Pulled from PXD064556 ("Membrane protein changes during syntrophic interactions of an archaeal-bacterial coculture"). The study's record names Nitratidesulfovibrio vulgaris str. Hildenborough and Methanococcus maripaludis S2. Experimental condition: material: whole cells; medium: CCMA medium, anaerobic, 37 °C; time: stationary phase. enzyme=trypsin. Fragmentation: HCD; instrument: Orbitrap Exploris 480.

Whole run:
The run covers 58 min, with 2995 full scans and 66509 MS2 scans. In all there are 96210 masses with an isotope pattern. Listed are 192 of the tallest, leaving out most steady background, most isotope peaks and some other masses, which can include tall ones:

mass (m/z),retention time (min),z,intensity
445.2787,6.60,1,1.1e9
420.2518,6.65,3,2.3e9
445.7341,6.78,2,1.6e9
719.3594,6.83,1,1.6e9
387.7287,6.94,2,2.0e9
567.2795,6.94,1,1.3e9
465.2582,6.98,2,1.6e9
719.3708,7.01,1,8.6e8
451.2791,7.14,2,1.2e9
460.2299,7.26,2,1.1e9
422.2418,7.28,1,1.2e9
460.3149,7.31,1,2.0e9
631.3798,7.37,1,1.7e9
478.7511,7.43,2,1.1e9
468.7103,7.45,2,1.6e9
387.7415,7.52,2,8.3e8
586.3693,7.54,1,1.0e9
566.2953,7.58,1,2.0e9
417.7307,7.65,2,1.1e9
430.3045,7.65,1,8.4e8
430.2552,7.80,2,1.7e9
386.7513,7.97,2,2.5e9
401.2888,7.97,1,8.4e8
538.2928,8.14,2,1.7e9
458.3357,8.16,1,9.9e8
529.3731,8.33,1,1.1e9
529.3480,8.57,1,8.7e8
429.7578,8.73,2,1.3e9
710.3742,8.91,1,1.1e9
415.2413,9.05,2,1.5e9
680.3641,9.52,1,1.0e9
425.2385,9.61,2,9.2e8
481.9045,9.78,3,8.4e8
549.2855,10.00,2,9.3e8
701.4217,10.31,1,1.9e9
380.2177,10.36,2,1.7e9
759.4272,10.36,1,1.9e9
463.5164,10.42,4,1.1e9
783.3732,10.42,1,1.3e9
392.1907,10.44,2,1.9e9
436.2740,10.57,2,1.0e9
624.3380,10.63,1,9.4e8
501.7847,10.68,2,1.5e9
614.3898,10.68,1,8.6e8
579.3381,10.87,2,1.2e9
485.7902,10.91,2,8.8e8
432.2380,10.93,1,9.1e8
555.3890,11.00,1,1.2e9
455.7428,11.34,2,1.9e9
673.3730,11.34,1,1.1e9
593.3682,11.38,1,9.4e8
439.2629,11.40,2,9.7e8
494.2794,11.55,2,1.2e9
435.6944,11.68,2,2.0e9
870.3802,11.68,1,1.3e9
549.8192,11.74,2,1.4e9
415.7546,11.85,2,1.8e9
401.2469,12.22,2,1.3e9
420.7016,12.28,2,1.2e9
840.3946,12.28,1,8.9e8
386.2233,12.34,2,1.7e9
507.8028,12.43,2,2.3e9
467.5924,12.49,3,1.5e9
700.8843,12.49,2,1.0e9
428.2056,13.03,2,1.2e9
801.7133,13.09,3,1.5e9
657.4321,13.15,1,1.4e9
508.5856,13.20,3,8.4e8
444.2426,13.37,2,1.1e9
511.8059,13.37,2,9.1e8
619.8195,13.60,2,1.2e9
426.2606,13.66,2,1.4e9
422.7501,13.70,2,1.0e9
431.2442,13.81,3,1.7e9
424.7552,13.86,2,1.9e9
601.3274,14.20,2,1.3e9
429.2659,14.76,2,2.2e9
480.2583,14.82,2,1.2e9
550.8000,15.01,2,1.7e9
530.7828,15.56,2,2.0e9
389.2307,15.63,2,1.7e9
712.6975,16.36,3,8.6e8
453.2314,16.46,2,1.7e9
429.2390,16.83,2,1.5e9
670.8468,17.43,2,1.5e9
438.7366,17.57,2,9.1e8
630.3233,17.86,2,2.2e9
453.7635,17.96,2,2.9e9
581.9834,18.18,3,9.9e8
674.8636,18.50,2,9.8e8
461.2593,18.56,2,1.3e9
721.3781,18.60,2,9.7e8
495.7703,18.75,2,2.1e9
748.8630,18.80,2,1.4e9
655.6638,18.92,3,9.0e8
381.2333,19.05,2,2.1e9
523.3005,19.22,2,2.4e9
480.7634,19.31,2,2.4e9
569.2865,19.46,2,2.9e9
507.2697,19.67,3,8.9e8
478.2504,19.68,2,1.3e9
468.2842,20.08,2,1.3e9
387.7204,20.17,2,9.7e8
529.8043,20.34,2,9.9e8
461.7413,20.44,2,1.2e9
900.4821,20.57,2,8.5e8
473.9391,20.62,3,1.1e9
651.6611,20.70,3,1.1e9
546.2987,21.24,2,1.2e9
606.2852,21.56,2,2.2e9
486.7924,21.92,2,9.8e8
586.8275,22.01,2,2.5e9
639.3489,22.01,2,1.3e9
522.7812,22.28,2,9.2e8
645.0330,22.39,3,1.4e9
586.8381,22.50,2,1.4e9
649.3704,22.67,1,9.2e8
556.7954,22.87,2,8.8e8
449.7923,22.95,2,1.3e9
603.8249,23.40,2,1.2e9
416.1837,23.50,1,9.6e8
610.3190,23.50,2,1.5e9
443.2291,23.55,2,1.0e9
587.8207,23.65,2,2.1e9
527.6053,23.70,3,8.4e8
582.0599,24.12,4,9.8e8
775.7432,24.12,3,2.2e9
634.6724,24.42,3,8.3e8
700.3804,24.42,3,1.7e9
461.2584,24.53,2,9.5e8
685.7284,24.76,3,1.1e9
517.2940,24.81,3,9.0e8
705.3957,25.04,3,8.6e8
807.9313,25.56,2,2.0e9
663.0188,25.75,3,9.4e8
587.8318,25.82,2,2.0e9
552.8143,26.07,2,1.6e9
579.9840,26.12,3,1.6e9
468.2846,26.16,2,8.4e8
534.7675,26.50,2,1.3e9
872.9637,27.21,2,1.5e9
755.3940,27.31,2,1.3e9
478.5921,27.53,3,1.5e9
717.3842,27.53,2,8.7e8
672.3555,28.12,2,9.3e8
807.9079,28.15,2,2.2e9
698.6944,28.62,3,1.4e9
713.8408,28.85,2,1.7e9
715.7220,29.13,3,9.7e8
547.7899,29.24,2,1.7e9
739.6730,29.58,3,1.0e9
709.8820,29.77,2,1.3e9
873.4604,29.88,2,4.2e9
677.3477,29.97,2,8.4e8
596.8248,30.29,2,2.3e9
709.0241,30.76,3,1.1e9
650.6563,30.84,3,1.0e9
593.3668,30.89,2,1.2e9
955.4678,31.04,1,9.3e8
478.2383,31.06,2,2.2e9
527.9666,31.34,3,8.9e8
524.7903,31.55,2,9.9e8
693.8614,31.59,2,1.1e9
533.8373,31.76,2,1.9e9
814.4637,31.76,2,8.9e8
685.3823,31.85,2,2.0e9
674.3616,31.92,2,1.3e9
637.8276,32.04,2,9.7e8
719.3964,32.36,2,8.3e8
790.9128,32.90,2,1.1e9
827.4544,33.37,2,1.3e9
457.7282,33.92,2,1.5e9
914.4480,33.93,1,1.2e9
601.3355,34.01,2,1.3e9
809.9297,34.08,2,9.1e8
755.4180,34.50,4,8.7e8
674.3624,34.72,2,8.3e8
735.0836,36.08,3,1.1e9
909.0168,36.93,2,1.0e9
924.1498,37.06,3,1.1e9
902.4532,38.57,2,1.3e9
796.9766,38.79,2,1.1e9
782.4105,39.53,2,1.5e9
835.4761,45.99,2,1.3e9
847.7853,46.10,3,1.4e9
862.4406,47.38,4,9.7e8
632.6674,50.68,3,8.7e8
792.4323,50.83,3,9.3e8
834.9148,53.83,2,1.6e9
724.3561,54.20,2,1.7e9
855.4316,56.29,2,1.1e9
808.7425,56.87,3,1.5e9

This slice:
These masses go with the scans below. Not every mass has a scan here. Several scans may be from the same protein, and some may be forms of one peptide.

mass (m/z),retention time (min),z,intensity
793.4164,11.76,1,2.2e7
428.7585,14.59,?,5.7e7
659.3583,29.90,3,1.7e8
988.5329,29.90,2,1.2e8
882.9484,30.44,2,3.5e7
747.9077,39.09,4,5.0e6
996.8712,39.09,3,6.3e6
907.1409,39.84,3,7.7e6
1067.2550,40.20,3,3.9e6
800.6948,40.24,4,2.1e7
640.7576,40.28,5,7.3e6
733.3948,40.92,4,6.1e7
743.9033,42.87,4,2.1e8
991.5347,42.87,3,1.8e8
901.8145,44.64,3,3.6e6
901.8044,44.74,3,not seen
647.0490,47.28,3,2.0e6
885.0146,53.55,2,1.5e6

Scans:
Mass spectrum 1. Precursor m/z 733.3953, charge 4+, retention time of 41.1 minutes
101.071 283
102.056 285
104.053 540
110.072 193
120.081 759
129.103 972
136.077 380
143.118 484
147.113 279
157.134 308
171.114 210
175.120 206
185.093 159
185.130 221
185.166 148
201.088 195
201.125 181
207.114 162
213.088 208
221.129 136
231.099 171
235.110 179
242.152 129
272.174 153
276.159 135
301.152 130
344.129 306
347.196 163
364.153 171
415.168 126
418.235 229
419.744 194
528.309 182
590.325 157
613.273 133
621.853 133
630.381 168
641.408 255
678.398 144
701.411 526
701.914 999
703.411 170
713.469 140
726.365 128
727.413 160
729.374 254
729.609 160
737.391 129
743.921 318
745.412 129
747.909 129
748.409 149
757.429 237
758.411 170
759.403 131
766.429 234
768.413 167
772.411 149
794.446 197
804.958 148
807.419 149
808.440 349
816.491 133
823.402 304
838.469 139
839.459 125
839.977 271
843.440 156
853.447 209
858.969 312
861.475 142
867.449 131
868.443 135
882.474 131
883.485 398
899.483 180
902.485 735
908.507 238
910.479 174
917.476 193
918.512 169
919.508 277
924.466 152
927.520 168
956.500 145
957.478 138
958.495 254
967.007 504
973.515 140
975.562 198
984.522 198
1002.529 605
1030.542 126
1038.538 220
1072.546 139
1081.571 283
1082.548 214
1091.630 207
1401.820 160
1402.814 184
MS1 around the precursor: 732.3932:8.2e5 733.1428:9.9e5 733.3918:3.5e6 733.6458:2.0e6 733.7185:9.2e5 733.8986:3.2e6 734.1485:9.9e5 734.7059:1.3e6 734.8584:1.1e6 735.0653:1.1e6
Top candidate: VKTQAIQSAAESTEMLLRIDDVIAAEK
Confidence: almost certain, 99%
Protein: Thermosome subunit (groL, A0A2L1CBG1, Methanococcus maripaludis)
Marked peaks: 101.071 imm(Q); 102.056 imm(E); 104.053 imm(M); 129.103 y1-H2O; 147.113 y1; 276.159 y2; 301.152 internal TQA; 347.196 y3; 418.235 y4; 419.744 b8-H2O^2; 528.309 b5; 621.853 y11^2; 630.381 y6; 641.408 b6; 678.398 y12^2; 729.374 b20^3; 743.921 y13^2; 745.412 y7; 808.440 y14^2; 838.469 b8-H2O; 839.459 b8-NH3; 858.969 y15^2; 902.485 y16^2; 927.520 b9; 956.500 y9-NH3; 958.495 y17-NH3^2; 967.007 y17^2; 973.515 y9; 1002.529 y18^2; 1072.546 y20-H2O^2; 1081.571 y20^2

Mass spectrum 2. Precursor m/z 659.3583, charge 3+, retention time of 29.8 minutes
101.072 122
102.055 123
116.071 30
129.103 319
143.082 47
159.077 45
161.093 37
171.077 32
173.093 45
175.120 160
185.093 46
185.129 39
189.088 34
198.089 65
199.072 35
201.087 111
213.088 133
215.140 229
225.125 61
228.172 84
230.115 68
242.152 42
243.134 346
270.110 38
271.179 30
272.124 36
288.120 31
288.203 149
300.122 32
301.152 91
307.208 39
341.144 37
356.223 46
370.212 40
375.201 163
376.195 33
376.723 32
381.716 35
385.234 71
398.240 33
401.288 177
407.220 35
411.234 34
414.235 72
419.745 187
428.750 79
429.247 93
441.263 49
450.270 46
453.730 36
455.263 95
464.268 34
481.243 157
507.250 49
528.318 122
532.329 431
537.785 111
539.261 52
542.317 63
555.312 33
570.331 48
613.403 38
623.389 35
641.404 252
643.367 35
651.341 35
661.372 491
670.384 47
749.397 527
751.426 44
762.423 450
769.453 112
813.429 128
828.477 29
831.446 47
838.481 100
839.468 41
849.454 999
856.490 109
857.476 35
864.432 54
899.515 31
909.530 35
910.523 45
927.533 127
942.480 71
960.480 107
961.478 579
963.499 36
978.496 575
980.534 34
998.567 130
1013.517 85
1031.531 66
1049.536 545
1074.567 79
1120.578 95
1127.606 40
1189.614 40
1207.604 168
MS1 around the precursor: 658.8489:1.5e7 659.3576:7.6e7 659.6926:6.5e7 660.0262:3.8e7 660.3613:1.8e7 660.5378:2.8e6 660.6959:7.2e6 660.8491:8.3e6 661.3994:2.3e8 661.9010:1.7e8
Relative to scan 1, the neutral mass is about 954.50 Da lighter. Recurring here: scan 1's b5, b6 and b9. Shifted by that mass, divided by the ion's charge: scan 1's y15^2 to 381.716 (y6^2 here).
Top candidate: VKTQAIQSAAESTEMLLR
Confidence: almost certain, 99%
Protein: Thermosome subunit (groL, A0A2L1CBG1, Methanococcus maripaludis)
Marked peaks: 101.072 imm(Q); 102.055 imm(E); 143.082 internal AA; 159.077 internal SA; 161.093 internal ST-CO; 171.077 internal ST-H2O; 173.093 internal AE-CO; 175.120 y1; 185.129 internal AI; 189.088 internal ST; 201.087 internal AE; 228.172 b2; 230.115 internal TQ; 242.152 internal IQ; 270.110 internal AES-H2O; 271.179 y2-NH3; 272.124 internal AAE; 288.120 internal AES; 288.203 y2; 301.152 internal TQA; 376.723 b7-NH3^2; 381.716 y6^2; 385.234 b7^2; 401.288 y3; 414.235 internal TQAI; 419.745 b8-H2O^2; 428.750 b8^2; 429.247 internal KTQA; 455.263 b9-H2O^2; 464.268 b9^2; 481.243 y8-NH3^2; 528.318 b5; 532.329 y4; 555.312 b11-H2O^2; 613.403 a6; 623.389 b6-H2O; 641.404 b6; 643.367 y5-H2O; 661.372 y5; 762.423 y6; 769.453 b7; 831.446 y7-H2O; 838.481 b8-H2O; 839.468 b8-NH3; 849.454 y7; 856.490 b8; 909.530 b9-H2O; 927.533 b9; 960.480 y8-H2O; 961.478 y8-NH3; 978.496 y8; 998.567 b10; 1031.531 y9-H2O; 1049.536 y9; 1120.578 y10; 1127.606 b11; 1207.604 y11
Probably mixed in: EILPDPLYNSR [z=2] - 243.134 b2; 356.223 b3; 376.195 y3; 539.261 y4; 749.397 y6; 1074.567 y9

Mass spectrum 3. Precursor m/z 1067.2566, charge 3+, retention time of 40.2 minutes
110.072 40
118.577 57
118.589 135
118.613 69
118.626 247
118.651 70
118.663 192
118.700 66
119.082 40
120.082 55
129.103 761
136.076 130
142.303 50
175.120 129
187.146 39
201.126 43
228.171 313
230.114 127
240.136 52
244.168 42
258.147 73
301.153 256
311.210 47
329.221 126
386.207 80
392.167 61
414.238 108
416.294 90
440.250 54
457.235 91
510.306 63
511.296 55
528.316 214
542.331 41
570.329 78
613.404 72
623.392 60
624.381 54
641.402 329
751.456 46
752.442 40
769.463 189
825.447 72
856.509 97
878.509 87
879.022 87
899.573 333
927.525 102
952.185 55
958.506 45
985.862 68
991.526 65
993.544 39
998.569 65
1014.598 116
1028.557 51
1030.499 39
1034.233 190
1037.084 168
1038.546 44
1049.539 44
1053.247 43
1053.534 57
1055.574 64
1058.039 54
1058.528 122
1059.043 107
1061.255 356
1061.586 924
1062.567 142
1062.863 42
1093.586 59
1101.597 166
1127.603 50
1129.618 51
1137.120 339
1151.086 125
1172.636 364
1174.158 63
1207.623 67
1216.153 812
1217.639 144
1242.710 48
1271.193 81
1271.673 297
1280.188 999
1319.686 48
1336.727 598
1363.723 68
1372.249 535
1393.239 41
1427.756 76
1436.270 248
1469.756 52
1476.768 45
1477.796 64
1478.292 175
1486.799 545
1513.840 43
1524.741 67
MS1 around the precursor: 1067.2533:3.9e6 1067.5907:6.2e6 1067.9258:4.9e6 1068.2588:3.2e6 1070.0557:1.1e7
Relative to scan 1, the neutral mass is about 269.20 Da heavier. Recurring here: that scan's b5, b6 and b9. Moved by the same mass, divided by the ion's charge: scan 1's y6 to 899.573 (y8 here), y7 to 1014.598 (y9 here), y9 to 1242.710 (y11 here), y13^2 to 878.509 (y15^2 here), y16^2 to 1037.084 (y18^2 here).
Top candidate: VKTQAIQSAAESTEMLLRIDDVIAAEKLR
Confidence: almost certain, 99%
Protein: Thermosome subunit (groL, A0A2L1CBG1, Methanococcus maripaludis)
Marked peaks: 175.120 y1; 228.171 b2; 230.114 internal TQ; 240.136 internal EK-H2O; 258.147 internal EK; 301.153 internal TQA; 311.210 b3-H2O; 329.221 b3; 414.238 internal TQAI; 416.294 y3; 440.250 b4-NH3; 510.306 b5-H2O; 511.296 b5-NH3; 528.316 b5; 613.404 a6; 623.392 b6-H2O; 624.381 b6-NH3; 641.402 b6; 751.456 b7-H2O; 752.442 b7-NH3; 769.463 b7; 878.509 y15^2; 899.573 y8; 927.525 b9; 998.569 b10; 1014.598 y9; 1028.557 y18-NH3^2; 1034.233 y28^3; 1037.084 y18^2; 1061.255 prec-H2O^3; 1061.586 prec-NH3^3; 1093.586 b20^2; 1101.597 y19^2; 1127.603 b11; 1129.618 y10; 1137.120 y20^2; 1151.086 b21^2; 1172.636 y21^2; 1207.623 y22-NH3^2; 1216.153 y22^2; 1242.710 y11; 1271.193 y23-H2O^2; 1271.673 y23-NH3^2; 1280.188 y23^2; 1319.686 b25-NH3^2; 1336.727 y24^2; 1363.723 y25-NH3^2; 1372.249 y25^2; 1427.756 y26-NH3^2; 1436.270 y26^2; 1477.796 y27-H2O^2; 1478.292 y27-NH3^2; 1486.799 y27^2

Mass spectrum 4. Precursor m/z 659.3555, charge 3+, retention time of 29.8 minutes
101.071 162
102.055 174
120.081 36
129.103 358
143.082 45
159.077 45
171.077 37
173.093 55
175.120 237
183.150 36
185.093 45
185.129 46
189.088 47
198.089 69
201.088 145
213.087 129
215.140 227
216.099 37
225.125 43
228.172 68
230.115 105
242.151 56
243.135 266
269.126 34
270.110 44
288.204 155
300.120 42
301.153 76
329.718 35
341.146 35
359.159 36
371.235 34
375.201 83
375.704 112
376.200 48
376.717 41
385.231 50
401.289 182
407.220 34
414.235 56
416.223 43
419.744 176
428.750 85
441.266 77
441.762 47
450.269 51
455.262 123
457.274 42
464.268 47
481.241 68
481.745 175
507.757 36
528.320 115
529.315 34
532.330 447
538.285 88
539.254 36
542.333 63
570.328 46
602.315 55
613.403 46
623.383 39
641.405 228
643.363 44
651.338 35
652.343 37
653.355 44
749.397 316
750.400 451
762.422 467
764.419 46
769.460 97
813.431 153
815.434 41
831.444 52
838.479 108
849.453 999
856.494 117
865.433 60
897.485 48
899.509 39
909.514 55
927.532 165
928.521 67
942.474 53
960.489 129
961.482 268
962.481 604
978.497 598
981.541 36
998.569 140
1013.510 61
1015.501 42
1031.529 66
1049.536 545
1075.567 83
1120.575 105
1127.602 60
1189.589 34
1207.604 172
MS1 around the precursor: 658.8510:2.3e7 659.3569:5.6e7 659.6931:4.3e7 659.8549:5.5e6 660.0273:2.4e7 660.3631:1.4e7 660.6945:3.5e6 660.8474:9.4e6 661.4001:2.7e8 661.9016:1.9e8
Same precursor as scan 2 and at about the same time. Shared peaks include scan 2's y3, y4, y6, y7, y8, y9, y10 and y11.
Top candidate: VKTQAIQSAAESTEMLLR
Confidence: almost certain, 99%
Protein: Thermosome subunit (groL, A0A2L1CBG1, Methanococcus maripaludis)
Marked peaks: 101.071 imm(Q); 102.055 imm(E); 143.082 internal AA; 159.077 internal SA; 171.077 internal ST-H2O; 173.093 internal AE-CO; 175.120 y1; 185.129 internal AI; 189.088 internal ST; 198.089 internal QS-H2O; 201.088 internal AE; 216.099 internal QS; 228.172 b2; 230.115 internal TQ; 242.151 internal IQ; 288.204 y2; 301.153 internal TQA; 359.159 internal SAAE; 376.717 b7-NH3^2; 385.231 b7^2; 401.289 y3; 414.235 internal TQAI; 416.223 y7-H2O^2; 419.744 b8-H2O^2; 428.750 b8^2; 455.262 b9-H2O^2; 457.274 b4; 464.268 b9^2; 481.241 y8-NH3^2; 528.320 b5; 532.330 y4; 613.403 a6; 641.405 b6; 643.363 y5-H2O; 653.355 prec-H2O^3; 762.422 y6; 769.460 b7; 831.444 y7-H2O; 838.479 b8-H2O; 849.453 y7; 856.494 b8; 909.514 b9-H2O; 927.532 b9; 960.489 y8-H2O; 978.497 y8; 981.541 b10-NH3; 998.569 b10; 1031.529 y9-H2O; 1049.536 y9; 1120.575 y10; 1127.602 b11; 1189.589 y11-H2O; 1207.604 y11

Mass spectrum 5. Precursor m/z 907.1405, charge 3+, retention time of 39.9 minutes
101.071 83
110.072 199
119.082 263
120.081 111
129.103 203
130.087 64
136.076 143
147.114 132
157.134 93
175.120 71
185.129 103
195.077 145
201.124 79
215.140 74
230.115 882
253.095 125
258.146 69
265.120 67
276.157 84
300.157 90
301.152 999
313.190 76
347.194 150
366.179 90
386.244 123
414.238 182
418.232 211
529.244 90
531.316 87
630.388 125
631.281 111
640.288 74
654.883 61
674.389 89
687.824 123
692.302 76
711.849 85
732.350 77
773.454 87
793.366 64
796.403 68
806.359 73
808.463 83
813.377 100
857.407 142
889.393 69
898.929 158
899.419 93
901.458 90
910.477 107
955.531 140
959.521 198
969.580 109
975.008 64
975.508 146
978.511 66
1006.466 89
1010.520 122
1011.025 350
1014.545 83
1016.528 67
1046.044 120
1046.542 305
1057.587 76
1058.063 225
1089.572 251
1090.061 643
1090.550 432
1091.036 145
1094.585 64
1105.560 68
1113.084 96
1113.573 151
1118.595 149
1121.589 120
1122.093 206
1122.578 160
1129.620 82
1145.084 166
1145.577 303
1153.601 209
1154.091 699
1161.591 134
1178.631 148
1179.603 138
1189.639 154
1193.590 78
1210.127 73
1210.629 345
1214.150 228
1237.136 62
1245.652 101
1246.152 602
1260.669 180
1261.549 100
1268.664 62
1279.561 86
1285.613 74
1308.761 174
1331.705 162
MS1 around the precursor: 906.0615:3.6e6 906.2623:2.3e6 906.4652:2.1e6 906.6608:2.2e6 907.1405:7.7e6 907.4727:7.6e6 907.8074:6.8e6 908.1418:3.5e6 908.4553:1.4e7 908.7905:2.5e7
Against scan 1, this peptide measures about 211.15 Da lighter. Recurring here: scan 1's y1, y2, y3, y4 and y6.
Top candidate: TQAIQSAAESTEM[+15.9949]LLRIDDVIAAEK
Confidence: almost certain, 99%
Protein: Thermosome subunit (groL, A0A2L1CBG1, Methanococcus maripaludis)
Marked peaks: 101.071 imm(Q); 129.103 y1-H2O; 130.087 y1-NH3; 147.114 y1; 230.115 b2; 258.146 y2-H2O; 276.157 y2; 301.152 b3; 313.190 internal QAI; 347.194 y3; 386.244 a4; 414.238 b4; 418.232 y4; 531.316 y5; 630.388 y6; 901.458 prec-NH3^3; 910.477 y16^2; 975.008 y17^2; 975.508 y17^2 isotope; 1010.520 y18^2; 1046.044 y19^2; 1089.572 y20^2; 1121.589 y21-CH4SO^2; 1122.093 y21-CH4SO^2 isotope; 1129.620 y10; 1145.084 y21-NH3^2; 1145.577 y21-NH3^2 isotope; 1153.601 y21^2; 1210.127 y22^2; 1237.136 y23-NH3^2; 1245.652 y23^2

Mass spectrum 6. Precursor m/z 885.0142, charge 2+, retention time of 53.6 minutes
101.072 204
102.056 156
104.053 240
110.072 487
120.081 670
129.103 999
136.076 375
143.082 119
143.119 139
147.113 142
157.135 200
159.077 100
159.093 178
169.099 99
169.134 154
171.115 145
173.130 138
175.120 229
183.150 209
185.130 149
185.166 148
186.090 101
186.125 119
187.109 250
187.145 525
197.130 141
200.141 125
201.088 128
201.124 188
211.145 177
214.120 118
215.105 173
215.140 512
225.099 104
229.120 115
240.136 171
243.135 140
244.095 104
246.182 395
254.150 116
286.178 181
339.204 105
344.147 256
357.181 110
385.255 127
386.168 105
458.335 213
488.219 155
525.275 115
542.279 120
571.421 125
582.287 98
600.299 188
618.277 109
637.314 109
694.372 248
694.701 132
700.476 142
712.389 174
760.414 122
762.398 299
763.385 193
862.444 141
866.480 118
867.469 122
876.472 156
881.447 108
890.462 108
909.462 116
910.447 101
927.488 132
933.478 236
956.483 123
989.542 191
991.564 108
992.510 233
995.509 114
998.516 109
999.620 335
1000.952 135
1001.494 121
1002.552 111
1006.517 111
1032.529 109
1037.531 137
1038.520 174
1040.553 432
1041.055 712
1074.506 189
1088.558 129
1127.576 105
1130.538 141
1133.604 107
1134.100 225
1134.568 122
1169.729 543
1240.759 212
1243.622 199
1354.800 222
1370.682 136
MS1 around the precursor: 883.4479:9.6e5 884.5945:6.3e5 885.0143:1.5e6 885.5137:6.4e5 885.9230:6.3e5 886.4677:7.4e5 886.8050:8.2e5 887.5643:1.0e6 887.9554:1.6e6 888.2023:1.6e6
Top candidate: TLAENAGLDAIEILVKV
Confidence: almost certain, 99%
Protein: Thermosome subunit (groL, A0A2L1CBG1, Methanococcus maripaludis)
Marked peaks: 102.056 imm(E); 187.145 a2; 197.130 b2-H2O; 215.140 b2; 246.182 y2; 286.178 b3; 458.335 y4; 571.421 y5; 582.287 b6-H2O; 600.299 b6; 999.620 y9; 1169.729 y11; 1240.759 y12; 1354.800 y13

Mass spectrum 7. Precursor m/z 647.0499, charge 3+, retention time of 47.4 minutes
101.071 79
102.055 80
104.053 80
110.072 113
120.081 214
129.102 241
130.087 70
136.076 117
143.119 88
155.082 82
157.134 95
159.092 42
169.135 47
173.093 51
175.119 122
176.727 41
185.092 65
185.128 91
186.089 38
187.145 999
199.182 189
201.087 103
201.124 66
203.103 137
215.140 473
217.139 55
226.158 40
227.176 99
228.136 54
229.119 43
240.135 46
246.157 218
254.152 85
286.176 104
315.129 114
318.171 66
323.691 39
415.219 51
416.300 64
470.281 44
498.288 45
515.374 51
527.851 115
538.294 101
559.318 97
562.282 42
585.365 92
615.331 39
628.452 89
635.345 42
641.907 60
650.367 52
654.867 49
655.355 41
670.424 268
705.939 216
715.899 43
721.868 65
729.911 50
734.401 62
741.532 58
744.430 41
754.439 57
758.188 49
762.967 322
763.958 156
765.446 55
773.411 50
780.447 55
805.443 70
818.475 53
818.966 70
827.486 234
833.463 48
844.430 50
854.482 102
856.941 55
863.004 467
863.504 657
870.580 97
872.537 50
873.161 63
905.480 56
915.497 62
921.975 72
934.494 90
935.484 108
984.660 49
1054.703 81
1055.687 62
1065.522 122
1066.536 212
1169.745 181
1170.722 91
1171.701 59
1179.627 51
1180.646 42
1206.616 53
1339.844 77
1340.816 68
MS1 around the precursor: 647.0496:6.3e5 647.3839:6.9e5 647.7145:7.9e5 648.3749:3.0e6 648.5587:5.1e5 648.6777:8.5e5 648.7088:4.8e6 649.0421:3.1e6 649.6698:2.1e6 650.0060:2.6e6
Compared with scan 6, this peptide measures about 170.11 Da heavier. The peaks in common include that scan's b2 and b3. Moved by the same mass: that scan's y2 to 416.300 (y3 here), y4 to 628.452 (y5 here), y5 to 741.532 (y6 here), y9 to 1169.745 (y10 here), y11 to 1339.844 (y12 here).
Top candidate: TLAENAGLDAIEILVK[+14.0157]VR
Confidence: highly likely, 90%
Protein: Thermosome subunit (groL, A0A2L1CBG1, Methanococcus maripaludis)
Marked peaks: 102.055 imm(E); 157.134 internal LA-CO; 173.093 internal AE-CO; 175.119 y1; 185.128 internal LA; 186.089 internal NA; 187.145 a2; 199.182 internal IL-CO; 201.087 internal AE; 201.124 internal LD-CO; 215.140 b2; 227.176 internal IL; 229.119 internal LD; 286.176 b3; 315.129 internal AEN; 415.219 b4; 416.300 y3; 515.374 y4; 527.851 y9^2; 585.365 y10^2; 628.452 y5; 641.907 y11^2; 670.424 y12^2; 705.939 y13^2; 741.532 y6; 754.439 y14-NH3^2; 762.967 y14^2; 818.475 y15-H2O^2; 818.966 y15-NH3^2; 827.486 y15^2; 833.463 b16^2; 854.482 y16-NH3^2; 863.004 y16^2; 863.504 y16^2 isotope; 870.580 y7; 1054.703 y9; 1169.745 y10; 1339.844 y12

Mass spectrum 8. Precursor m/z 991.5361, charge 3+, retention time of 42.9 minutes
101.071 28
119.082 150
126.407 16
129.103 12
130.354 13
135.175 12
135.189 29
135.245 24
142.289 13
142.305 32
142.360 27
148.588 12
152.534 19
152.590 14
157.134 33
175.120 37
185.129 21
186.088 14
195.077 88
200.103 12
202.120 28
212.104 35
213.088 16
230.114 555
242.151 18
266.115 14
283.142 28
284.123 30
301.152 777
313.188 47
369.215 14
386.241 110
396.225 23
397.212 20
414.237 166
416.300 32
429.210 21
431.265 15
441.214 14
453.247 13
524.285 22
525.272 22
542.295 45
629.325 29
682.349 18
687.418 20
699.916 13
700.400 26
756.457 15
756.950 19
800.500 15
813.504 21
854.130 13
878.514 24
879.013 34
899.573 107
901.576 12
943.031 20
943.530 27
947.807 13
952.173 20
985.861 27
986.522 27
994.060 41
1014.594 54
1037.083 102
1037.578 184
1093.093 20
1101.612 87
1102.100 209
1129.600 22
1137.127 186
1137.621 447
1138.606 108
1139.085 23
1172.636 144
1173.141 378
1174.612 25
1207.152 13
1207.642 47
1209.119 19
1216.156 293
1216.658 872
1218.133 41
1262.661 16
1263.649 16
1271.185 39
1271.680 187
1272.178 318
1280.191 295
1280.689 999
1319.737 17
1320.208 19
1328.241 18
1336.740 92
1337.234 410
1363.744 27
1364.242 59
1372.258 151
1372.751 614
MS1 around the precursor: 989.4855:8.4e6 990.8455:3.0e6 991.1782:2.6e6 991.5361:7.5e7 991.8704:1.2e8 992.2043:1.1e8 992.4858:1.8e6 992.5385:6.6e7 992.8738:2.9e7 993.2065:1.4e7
Compared with scan 3, the neutral mass is about 227.16 Da lighter. Shared peaks include that scan's y18^2, y19^2, y20^2, y21^2, y22^2, y23^2, y24^2 and y25^2. Shifted by that mass: scan 3's b5 to 301.152 (b3 here), b6 to 414.237 (b4 here), b7 to 542.295 (b5 here).
Top candidate: TQAIQSAAESTEMLLRIDDVIAAEKLR
Confidence: almost certain, 99%
Protein: Thermosome subunit (groL, A0A2L1CBG1, Methanococcus maripaludis)
Marked peaks: 101.071 imm(Q); 175.120 y1; 202.120 a2; 212.104 b2-H2O; 213.088 b2-NH3; 230.114 b2; 283.142 b3-H2O; 284.123 b3-NH3; 301.152 b3; 313.188 internal QAI; 386.241 a4; 396.225 b4-H2O; 397.212 b4-NH3; 414.237 b4; 416.300 y3; 524.285 b5-H2O; 525.272 b5-NH3; 542.295 b5; 629.325 b6; 682.349 b7-H2O; 687.418 y6; 699.916 y12^2; 756.457 y13^2; 800.500 y7; 878.514 y15^2; 879.013 y15^2 isotope; 899.573 y8; 943.031 y16^2; 943.530 y16^2 isotope; 985.861 prec-NH3^3; 1014.594 y9; 1037.083 y18^2; 1037.578 y18^2 isotope; 1093.093 y19-NH3^2; 1101.612 y19^2; 1129.600 y10; 1137.127 y20^2; 1137.621 y20^2 isotope; 1172.636 y21^2; 1173.141 y21^2 isotope; 1207.152 y22-H2O^2; 1207.642 y22-NH3^2; 1216.156 y22^2; 1271.185 y23-H2O^2; 1271.680 y23-NH3^2; 1272.178 y23-NH3^2 isotope; 1280.191 y23^2; 1336.740 y24^2; 1363.744 y25-NH3^2; 1364.242 y25-NH3^2 isotope; 1372.258 y25^2

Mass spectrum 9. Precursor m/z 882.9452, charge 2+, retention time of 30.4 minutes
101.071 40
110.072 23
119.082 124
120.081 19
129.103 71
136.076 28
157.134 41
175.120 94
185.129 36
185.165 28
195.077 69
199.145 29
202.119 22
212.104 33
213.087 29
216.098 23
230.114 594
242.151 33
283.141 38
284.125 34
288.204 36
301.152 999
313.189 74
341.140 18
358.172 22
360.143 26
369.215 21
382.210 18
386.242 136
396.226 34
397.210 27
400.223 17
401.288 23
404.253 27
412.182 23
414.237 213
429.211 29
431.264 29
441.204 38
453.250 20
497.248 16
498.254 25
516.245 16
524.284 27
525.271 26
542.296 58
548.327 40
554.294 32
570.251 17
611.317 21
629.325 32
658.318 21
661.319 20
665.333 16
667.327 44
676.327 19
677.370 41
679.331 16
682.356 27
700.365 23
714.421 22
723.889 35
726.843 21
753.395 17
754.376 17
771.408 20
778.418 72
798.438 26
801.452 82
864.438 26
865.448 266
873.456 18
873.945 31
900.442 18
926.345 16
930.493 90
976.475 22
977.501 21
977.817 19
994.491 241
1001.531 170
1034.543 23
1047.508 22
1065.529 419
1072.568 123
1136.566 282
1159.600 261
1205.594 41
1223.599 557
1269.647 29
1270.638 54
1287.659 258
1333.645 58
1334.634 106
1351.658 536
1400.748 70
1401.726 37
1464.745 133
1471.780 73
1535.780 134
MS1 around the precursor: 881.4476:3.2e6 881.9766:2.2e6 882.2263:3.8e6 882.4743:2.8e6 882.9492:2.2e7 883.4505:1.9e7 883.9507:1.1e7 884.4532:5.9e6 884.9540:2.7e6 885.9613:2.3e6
Against scan 5, the neutral mass is about 954.52 Da lighter. Recurring here: that scan's b2, b3 and b4. Shifted by that mass, divided by the ion's charge: that scan's y21^2 to 676.327 (y12^2 here).
Top candidate: TQAIQSAAESTEM[+15.9949]LLR
Confidence: almost certain, 99%
Protein: Thermosome subunit (groL, A0A2L1CBG1, Methanococcus maripaludis)
Marked peaks: 101.071 imm(Q); 157.134 internal AI-CO; 175.120 y1; 185.129 internal AI; 202.119 a2; 212.104 b2-H2O; 213.087 b2-NH3; 216.098 internal QS; 230.114 b2; 242.151 internal IQ; 283.141 b3-H2O; 284.125 b3-NH3; 288.204 y2; 301.152 b3; 313.189 internal QAI; 358.172 internal QSAA; 386.242 a4; 396.226 b4-H2O; 397.210 b4-NH3; 400.223 internal AIQS; 401.288 y3; 414.237 b4; 524.284 b5-H2O; 525.271 b5-NH3; 542.296 b5; 548.327 y4; 611.317 b6-H2O; 629.325 b6; 667.327 y12-H2O^2; 676.327 y12^2; 677.370 y5; 682.356 b7-H2O; 700.365 b7; 714.421 y6-CH4SO; 753.395 b8-H2O; 754.376 b8-NH3; 771.408 b8; 778.418 y6; 801.452 y7-CH4SO; 865.448 y7; 873.945 prec-H2O^2; 900.442 b9; 930.493 y8-CH4SO; 976.475 y8-H2O; 994.491 y8; 1001.531 y9-CH4SO; 1047.508 y9-H2O; 1065.529 y9; 1072.568 y10-CH4SO; 1136.566 y10; 1159.600 y11-CH4SO; 1205.594 y11-H2O; 1223.599 y11; 1287.659 y12-CH4SO; 1333.645 y12-H2O; 1334.634 y12-NH3; 1351.658 y12; 1400.748 y13-CH4SO; 1464.745 y13; 1471.780 y14-CH4SO; 1535.780 y14

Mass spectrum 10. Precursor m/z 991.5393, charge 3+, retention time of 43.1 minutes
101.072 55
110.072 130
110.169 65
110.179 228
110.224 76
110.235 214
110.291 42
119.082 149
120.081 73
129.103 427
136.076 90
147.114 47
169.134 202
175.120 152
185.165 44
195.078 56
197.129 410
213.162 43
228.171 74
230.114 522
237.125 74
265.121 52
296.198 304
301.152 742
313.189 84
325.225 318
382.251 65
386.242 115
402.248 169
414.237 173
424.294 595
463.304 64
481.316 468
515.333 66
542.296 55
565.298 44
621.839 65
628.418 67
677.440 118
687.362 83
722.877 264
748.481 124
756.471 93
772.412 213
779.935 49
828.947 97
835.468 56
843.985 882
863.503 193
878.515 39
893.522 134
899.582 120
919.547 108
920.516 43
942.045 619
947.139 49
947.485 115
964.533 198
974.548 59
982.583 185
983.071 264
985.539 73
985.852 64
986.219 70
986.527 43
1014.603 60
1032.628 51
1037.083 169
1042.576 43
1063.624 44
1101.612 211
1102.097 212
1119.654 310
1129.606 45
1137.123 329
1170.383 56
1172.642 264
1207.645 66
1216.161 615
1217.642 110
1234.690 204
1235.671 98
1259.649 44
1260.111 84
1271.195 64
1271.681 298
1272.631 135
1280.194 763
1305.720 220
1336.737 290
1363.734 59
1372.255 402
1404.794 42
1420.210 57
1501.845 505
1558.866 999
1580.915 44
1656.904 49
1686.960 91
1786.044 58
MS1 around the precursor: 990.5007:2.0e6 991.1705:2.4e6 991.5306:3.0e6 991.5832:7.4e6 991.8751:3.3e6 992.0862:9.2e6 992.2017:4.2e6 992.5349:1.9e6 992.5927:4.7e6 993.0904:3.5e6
The same precursor as scan 8 and at about the same time. Shared peaks include that scan's y18^2, y19^2, y20^2, y21^2, y22^2, y23^2, y24^2 and y25^2.
Top candidate: TQAIQSAAESTEMLLRIDDVIAAEKLR
Confidence: almost certain, 99%
Protein: Thermosome subunit (groL, A0A2L1CBG1, Methanococcus maripaludis)
Marked peaks: 101.072 imm(Q); 175.120 y1; 230.114 b2; 301.152 b3; 313.189 internal QAI; 386.242 a4; 414.237 b4; 542.296 b5; 756.471 y13^2; 878.515 y15^2; 899.582 y8; 985.539 prec-H2O^3; 985.852 prec-NH3^3; 1014.603 y9; 1037.083 y18^2; 1101.612 y19^2; 1129.606 y10; 1137.123 y20^2; 1172.642 y21^2; 1207.645 y22-NH3^2; 1216.161 y22^2; 1271.195 y23-H2O^2; 1271.681 y23-NH3^2; 1280.194 y23^2; 1336.737 y24^2; 1363.734 y25-NH3^2; 1372.255 y25^2
Probably mixed in: VPVKGPVADSLYQLIGGLR [z=2] - 197.129 b2; 296.198 b3; 402.248 y4; 424.294 b4; 481.316 b5; 515.333 y5; 628.418 y6; 677.440 b7; 748.481 b8; 863.503 b9; 919.547 y8; 1032.628 y9; 1063.624 b11; 1234.690 y11; 1404.794 y13; 1501.845 y14; 1558.866 y15; 1580.915 b15; 1686.960 y16; 1786.044 y17

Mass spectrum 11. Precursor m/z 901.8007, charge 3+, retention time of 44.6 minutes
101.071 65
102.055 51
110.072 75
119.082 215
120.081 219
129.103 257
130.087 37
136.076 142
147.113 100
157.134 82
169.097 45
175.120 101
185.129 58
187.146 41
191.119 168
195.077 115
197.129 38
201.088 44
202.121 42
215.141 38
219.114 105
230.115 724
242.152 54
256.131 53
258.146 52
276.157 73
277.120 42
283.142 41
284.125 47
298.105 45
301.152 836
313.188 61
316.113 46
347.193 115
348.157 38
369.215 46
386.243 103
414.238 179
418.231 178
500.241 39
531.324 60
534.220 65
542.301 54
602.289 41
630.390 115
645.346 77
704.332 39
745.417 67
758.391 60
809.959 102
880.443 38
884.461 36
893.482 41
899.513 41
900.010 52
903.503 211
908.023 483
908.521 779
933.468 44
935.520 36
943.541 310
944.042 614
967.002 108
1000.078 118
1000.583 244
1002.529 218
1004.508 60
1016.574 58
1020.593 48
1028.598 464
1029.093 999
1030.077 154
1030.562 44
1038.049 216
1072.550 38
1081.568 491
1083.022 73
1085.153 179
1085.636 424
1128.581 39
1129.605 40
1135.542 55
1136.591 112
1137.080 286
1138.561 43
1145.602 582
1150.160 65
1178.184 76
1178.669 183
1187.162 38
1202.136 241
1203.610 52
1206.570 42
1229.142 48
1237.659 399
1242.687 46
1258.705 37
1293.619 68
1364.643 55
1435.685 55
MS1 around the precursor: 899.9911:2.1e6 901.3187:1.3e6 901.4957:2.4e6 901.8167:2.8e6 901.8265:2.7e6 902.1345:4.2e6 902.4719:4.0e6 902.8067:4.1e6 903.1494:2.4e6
Against scan 5, this peptide measures about 16.02 Da lighter. The peaks in common include scan 5's b4, y1, y2, y3, y4, y5, y6 and y10. Moved by the same mass, divided by the ion's charge: that scan's y17^2 to 967.002, y18^2 to 1002.529, y19^2 to 1038.049, y20^2 to 1081.568, y21^2 to 1145.602.
Top candidate: TQAIQSAAESTEMLLRIDDVIAAEK
Confidence: highly likely, 90%
Protein: Thermosome subunit (groL, A0A2L1CBG1, Methanococcus maripaludis)
Marked peaks: 101.071 imm(Q); 102.055 imm(E); 129.103 y1-H2O; 130.087 y1-NH3; 147.113 y1; 202.121 a2; 230.115 b2; 258.146 y2-H2O; 276.157 y2; 283.142 b3-H2O; 284.125 b3-NH3; 301.152 b3; 313.188 internal QAI; 347.193 y3; 386.243 a4; 414.238 b4; 418.231 y4; 531.324 y5; 542.301 b5; 630.390 y6; 745.417 y7; 893.482 y16-H2O^2; 967.002 y17^2; 1002.529 y18^2; 1038.049 y19^2; 1072.550 y20-H2O^2; 1081.568 y20^2; 1129.605 y10; 1136.591 y21-H2O^2; 1137.080 y21-NH3^2; 1145.602 y21^2; 1202.136 y22^2; 1229.142 y23-NH3^2; 1237.659 y23^2; 1242.687 y11

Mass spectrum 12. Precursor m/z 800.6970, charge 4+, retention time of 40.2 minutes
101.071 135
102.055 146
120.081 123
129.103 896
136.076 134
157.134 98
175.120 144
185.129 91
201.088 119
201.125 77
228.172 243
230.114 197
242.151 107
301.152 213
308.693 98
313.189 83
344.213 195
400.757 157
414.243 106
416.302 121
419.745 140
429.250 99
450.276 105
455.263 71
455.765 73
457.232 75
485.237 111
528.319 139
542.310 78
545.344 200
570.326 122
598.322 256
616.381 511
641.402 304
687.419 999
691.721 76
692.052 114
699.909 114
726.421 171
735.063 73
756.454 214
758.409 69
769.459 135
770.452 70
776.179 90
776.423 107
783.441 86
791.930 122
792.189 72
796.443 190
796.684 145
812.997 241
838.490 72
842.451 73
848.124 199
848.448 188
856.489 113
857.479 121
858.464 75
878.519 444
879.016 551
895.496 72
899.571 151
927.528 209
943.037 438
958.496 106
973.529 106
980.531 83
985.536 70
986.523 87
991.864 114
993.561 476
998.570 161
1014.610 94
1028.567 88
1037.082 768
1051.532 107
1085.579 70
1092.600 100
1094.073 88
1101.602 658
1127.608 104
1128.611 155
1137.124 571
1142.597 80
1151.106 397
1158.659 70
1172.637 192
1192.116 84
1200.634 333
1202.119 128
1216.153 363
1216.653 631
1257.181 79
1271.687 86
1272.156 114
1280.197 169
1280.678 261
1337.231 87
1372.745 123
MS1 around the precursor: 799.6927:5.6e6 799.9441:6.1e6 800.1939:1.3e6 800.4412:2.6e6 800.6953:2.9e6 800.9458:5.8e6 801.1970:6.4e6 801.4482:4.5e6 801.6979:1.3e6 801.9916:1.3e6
Same neutral mass as scan 3, at another charge and at about the same time. Recurring here: that scan's y9, y15^2, y18^2, y19^2, y20^2, y21^2, y22^2 and y23^2.
Top candidate: VKTQAIQSAAESTEMLLRIDDVIAAEKLR
Confidence: almost certain, 99%
Protein: Thermosome subunit (groL, A0A2L1CBG1, Methanococcus maripaludis)
Marked peaks: 101.071 imm(Q); 102.055 imm(E); 157.134 internal AI-CO; 175.120 y1; 185.129 internal AI; 201.088 internal AE; 228.172 b2; 230.114 internal TQ; 242.151 internal IQ; 301.152 internal TQA; 308.693 y5^2; 313.189 internal QAI; 344.213 y6^2; 400.757 y7^2; 416.302 y3; 419.745 b8-H2O^2; 429.250 internal KTQA; 455.263 b9-H2O^2; 455.765 b9-H2O^2 isotope; 528.319 b5; 545.344 y4; 616.381 y5; 641.402 b6; 687.419 y6; 691.721 y18^3; 692.052 y18^3 isotope; 699.909 y12^2; 756.454 y13^2; 758.409 y20^3; 769.459 b7; 796.443 prec-NH3^4; 812.997 y14^2; 838.490 b8-H2O; 856.489 b8; 878.519 y15^2; 879.016 y15^2 isotope; 899.571 y8; 927.528 b9; 943.037 y16^2; 993.561 y17^2; 998.570 b10; 1014.610 y9; 1028.567 y18-NH3^2; 1037.082 y18^2; 1092.600 y19-H2O^2; 1101.602 y19^2; 1127.608 b11; 1128.611 y20-NH3^2; 1137.124 y20^2; 1142.597 b21-NH3^2; 1151.106 b21^2; 1172.637 y21^2; 1192.116 b22-NH3^2; 1200.634 b22^2; 1216.153 y22^2; 1216.653 y22^2 isotope; 1257.181 b23^2; 1271.687 y23-NH3^2; 1280.197 y23^2

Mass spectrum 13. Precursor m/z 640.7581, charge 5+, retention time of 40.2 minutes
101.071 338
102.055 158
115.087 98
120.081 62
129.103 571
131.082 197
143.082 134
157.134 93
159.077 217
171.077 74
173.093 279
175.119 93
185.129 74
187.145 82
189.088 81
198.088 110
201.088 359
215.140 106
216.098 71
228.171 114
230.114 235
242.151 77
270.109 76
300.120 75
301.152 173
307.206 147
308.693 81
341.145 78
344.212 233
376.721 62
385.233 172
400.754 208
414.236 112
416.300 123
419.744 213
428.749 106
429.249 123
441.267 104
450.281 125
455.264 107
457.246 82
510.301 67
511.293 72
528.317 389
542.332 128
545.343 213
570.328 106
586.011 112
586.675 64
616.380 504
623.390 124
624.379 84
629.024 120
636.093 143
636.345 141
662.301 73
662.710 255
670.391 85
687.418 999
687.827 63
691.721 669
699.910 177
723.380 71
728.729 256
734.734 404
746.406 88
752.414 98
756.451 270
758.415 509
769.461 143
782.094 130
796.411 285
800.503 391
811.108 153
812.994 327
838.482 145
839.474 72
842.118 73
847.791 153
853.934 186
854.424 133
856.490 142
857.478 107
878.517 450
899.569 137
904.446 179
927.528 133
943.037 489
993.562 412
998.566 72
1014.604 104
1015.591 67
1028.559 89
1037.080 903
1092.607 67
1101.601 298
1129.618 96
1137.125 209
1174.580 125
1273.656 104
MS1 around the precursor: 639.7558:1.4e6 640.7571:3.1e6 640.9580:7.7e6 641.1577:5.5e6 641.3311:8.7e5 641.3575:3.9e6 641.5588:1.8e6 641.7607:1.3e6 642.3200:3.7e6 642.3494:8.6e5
Same neutral mass as scan 12, at another charge and at about the same time. The peaks in common include that scan's y15^2, y16^2, y17^2, y18^2, y18^3, y19^2, y20^2 and y20^3.
Top candidate: VKTQAIQSAAESTEMLLRIDDVIAAEKLR
Confidence: almost certain, 98%
Protein: Thermosome subunit (groL, A0A2L1CBG1, Methanococcus maripaludis)
Marked peaks: 101.071 imm(Q); 102.055 imm(E); 115.087 internal AA-CO; 131.082 internal SA-CO; 143.082 internal AA; 157.134 internal AI-CO; 159.077 internal SA; 171.077 internal ST-H2O; 173.093 internal AE-CO; 175.119 y1; 185.129 internal AI; 189.088 internal ST; 198.088 internal QS-H2O; 201.088 internal AE; 216.098 internal QS; 228.171 b2; 230.114 internal TQ; 242.151 internal IQ; 301.152 internal TQA; 308.693 y5^2; 344.212 y6^2; 376.721 b7-NH3^2; 385.233 b7^2; 400.754 y7^2; 414.236 internal TQAI; 416.300 y3; 419.744 b8-H2O^2; 428.749 b8^2; 429.249 internal KTQA; 455.264 b9-H2O^2; 510.301 b5-H2O; 511.293 b5-NH3; 528.317 b5; 542.332 y14^3; 545.343 y4; 586.011 y15^3; 616.380 y5; 623.390 b6-H2O; 624.379 b6-NH3; 629.024 y16^3; 662.710 y17^3; 670.391 y6-NH3; 687.418 y6; 691.721 y18^3; 699.910 y12^2; 734.734 y19^3; 756.451 y13^2; 758.415 y20^3; 769.461 b7; 782.094 y21^3; 800.503 y7; 811.108 y22^3; 812.994 y14^2; 838.482 b8-H2O; 839.474 b8-NH3; 856.490 b8; 878.517 y15^2; 899.569 y8; 927.528 b9; 943.037 y16^2; 993.562 y17^2; 998.566 b10; 1014.604 y9; 1028.559 y18-NH3^2; 1037.080 y18^2; 1101.601 y19^2; 1129.618 y10; 1137.125 y20^2

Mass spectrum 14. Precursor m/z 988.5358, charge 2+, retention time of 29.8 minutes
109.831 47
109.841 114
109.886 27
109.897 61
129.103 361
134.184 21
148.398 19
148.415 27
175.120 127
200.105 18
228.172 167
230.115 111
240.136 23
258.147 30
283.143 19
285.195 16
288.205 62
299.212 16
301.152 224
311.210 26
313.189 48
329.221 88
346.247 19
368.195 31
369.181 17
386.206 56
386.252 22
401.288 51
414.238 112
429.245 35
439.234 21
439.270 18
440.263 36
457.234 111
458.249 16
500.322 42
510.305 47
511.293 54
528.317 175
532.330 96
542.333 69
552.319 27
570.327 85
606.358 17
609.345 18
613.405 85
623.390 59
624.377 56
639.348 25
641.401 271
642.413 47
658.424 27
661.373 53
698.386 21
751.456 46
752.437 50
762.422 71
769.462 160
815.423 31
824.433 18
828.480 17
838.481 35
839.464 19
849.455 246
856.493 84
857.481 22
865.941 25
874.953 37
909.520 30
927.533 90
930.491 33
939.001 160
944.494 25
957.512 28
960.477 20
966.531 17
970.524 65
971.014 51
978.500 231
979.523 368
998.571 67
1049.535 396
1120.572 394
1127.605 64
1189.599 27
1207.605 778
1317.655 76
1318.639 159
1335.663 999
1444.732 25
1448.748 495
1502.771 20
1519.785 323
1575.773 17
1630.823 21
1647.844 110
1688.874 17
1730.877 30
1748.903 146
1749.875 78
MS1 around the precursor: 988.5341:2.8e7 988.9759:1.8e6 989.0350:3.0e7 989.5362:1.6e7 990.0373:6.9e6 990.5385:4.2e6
Same neutral mass as scan 2, at another charge and at about the same time. The peaks in common include that scan's y4, y5, y6, y7, y8, y9, y10 and y11.
Top candidate: VKTQAIQSAAESTEMLLR
Confidence: almost certain, 99%
Protein: Thermosome subunit (groL, A0A2L1CBG1, Methanococcus maripaludis)
Marked peaks: 175.120 y1; 200.105 internal QA; 228.172 b2; 230.115 internal TQ; 283.143 internal TQA-H2O; 288.205 y2; 301.152 internal TQA; 311.210 b3-H2O; 313.189 internal QAI; 329.221 b3; 401.288 y3; 414.238 internal TQAI; 429.245 internal KTQA; 439.270 b4-H2O; 500.322 a5; 510.305 b5-H2O; 511.293 b5-NH3; 528.317 b5; 532.330 y4; 613.405 a6; 623.390 b6-H2O; 624.377 b6-NH3; 641.401 b6; 661.373 y5; 751.456 b7-H2O; 752.437 b7-NH3; 762.422 y6; 769.462 b7; 815.423 y15-H2O^2; 824.433 y15^2; 838.481 b8-H2O; 839.464 b8-NH3; 849.455 y7; 856.493 b8; 865.941 y16-H2O^2; 874.953 y16^2; 909.520 b9-H2O; 927.533 b9; 930.491 y17-NH3^2; 939.001 y17^2; 978.500 y8; 979.523 prec-H2O^2; 998.571 b10; 1049.535 y9; 1120.572 y10; 1127.605 b11; 1189.599 y11-H2O; 1207.605 y11; 1317.655 y12-H2O; 1318.639 y12-NH3; 1335.663 y12; 1444.732 b14; 1448.748 y13; 1502.771 y14-NH3; 1519.785 y14; 1575.773 b15; 1630.823 y15-NH3; 1647.844 y15; 1688.874 b16; 1730.877 y16-H2O; 1748.903 y16

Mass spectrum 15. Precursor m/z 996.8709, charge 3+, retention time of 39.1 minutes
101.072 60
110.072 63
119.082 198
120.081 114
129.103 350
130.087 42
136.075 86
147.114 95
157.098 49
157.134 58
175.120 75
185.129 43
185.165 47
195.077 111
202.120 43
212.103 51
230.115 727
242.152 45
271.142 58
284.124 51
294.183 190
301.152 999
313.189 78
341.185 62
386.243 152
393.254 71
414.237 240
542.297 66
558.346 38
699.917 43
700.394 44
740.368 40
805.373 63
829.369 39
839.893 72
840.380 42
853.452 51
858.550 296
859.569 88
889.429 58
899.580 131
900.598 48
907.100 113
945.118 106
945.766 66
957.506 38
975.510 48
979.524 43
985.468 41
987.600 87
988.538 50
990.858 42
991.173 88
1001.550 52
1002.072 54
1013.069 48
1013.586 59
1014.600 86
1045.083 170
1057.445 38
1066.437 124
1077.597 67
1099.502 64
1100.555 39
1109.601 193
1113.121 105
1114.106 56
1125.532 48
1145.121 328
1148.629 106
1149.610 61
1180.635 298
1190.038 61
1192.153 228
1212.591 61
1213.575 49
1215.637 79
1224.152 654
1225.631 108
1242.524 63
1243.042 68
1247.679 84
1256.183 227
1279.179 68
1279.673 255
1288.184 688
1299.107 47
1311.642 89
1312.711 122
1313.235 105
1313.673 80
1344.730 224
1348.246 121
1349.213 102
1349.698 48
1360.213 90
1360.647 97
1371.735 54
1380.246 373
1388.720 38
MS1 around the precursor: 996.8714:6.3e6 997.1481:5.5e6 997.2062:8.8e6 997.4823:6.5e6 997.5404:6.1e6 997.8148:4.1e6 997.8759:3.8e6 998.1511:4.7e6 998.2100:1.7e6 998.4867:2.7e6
Relative to scan 10, this peptide measures about 15.99 Da heavier. Shared peaks include that scan's b2, b3, b4, b5, y1, y8 and y9. Moved by the same mass, divided by the ion's charge: scan 10's y18^2 to 1045.083, y19^2 to 1109.601, y20^2 to 1145.121, y21^2 to 1180.635, y22^2 to 1224.152.
Top candidate: TQAIQSAAESTEM[+15.9949]LLRIDDVIAAEKLR
Confidence: almost certain, 99%
Protein: Thermosome subunit (groL, A0A2L1CBG1, Methanococcus maripaludis)
Marked peaks: 101.072 imm(Q); 157.134 internal AI-CO; 175.120 y1; 185.129 internal AI; 202.120 a2; 212.103 b2-H2O; 230.115 b2; 242.152 internal IQ; 284.124 b3-NH3; 301.152 b3; 313.189 internal QAI; 386.243 a4; 414.237 b4; 542.297 b5; 699.917 y12^2; 899.580 y8; 990.858 prec-H2O^3; 1001.550 y17^2; 1014.600 y9; 1045.083 y18^2; 1077.597 y19-CH4SO^2; 1109.601 y19^2; 1113.121 y20-CH4SO^2; 1145.121 y20^2; 1148.629 y21-CH4SO^2; 1180.635 y21^2; 1192.153 y22-CH4SO^2; 1215.637 y22-NH3^2; 1224.152 y22^2; 1256.183 y23-CH4SO^2; 1279.179 y23-H2O^2; 1279.673 y23-NH3^2; 1288.184 y23^2; 1344.730 y24^2; 1348.246 y25-CH4SO^2; 1371.735 y25-NH3^2; 1380.246 y25^2

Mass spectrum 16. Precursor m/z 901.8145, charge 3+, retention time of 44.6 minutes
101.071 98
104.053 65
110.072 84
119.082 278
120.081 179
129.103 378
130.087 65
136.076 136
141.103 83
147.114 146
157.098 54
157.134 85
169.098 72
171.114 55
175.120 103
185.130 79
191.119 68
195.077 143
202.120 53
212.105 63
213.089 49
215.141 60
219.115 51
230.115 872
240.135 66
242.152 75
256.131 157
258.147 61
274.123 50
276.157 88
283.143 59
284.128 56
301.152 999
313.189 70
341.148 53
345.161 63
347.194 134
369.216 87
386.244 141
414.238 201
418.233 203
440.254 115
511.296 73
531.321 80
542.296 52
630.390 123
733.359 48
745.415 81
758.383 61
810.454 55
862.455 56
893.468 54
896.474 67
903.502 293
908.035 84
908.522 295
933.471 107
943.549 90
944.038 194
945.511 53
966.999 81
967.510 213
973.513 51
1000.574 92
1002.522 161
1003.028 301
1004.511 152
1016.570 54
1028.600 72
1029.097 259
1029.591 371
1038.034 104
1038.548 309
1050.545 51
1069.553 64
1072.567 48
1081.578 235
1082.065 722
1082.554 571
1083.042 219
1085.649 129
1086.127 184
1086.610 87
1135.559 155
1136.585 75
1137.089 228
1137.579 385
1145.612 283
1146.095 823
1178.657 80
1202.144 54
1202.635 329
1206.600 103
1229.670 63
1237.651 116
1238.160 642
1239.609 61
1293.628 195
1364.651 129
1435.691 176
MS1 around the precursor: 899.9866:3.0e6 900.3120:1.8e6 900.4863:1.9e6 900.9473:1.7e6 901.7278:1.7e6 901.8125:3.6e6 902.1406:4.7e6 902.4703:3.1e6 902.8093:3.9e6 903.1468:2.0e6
Same precursor as scan 11 and at about the same time. Recurring here: that scan's y5, y6, y7, y17^2, y18^2, y19^2, y22^2 and y23^2.
Top candidate: TQAIQSAAESTEMLLRIDDVIAAEK
Confidence: highly likely, 90%
Protein: Thermosome subunit (groL, A0A2L1CBG1, Methanococcus maripaludis)
Marked peaks: 101.071 imm(Q); 104.053 imm(M); 129.103 y1-H2O; 130.087 y1-NH3; 147.114 y1; 202.120 a2; 212.105 b2-H2O; 213.089 b2-NH3; 230.115 b2; 258.147 y2-H2O; 276.157 y2; 283.143 b3-H2O; 284.128 b3-NH3; 301.152 b3; 313.189 internal QAI; 347.194 y3; 386.244 a4; 414.238 b4; 418.233 y4; 531.321 y5; 542.296 b5; 630.390 y6; 745.415 y7; 893.468 y16-H2O^2; 966.999 y17^2; 973.513 y9; 1002.522 y18^2; 1003.028 y18^2 isotope; 1038.034 y19^2; 1072.567 y20-H2O^2; 1136.585 y21-H2O^2; 1137.089 y21-NH3^2; 1202.144 y22^2; 1237.651 y23^2

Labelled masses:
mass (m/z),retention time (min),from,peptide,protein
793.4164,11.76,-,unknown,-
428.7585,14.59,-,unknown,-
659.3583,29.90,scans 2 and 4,VKTQAIQSAAESTEMLLR,groL
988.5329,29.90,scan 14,VKTQAIQSAAESTEMLLR,groL
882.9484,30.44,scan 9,TQAIQSAAESTEM[+15.9949]LLR,groL
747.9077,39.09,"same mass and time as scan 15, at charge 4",TQAIQSAAESTEM[+15.9949]LLRIDDVIAAEKLR,groL
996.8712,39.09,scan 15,TQAIQSAAESTEM[+15.9949]LLRIDDVIAAEKLR,groL
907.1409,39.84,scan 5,TQAIQSAAESTEM[+15.9949]LLRIDDVIAAEK,groL
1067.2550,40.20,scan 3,VKTQAIQSAAESTEMLLRIDDVIAAEKLR,groL
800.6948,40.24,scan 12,VKTQAIQSAAESTEMLLRIDDVIAAEKLR,groL
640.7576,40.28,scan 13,VKTQAIQSAAESTEMLLRIDDVIAAEKLR,groL
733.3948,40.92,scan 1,VKTQAIQSAAESTEMLLRIDDVIAAEK,groL
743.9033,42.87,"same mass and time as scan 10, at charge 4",TQAIQSAAESTEMLLRIDDVIAAEKLR,groL
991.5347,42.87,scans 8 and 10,TQAIQSAAESTEMLLRIDDVIAAEKLR,groL
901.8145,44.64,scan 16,TQAIQSAAESTEMLLRIDDVIAAEK,groL
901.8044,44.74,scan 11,TQAIQSAAESTEMLLRIDDVIAAEK,groL
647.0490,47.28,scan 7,TLAENAGLDAIEILVK[+14.0157]VR,groL
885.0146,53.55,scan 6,TLAENAGLDAIEILVKV,groL

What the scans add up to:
- Scans 1, 2, 3, 4, 5, 6, 7, 8, 9, 10, 11, 12, 13, 14, 15 and 16: 8 peptides of Thermosome subunit (groL, A0A2L1CBG1, Methanococcus maripaludis). These scans cover residues 443-460 and 494-522 of its 543 residues.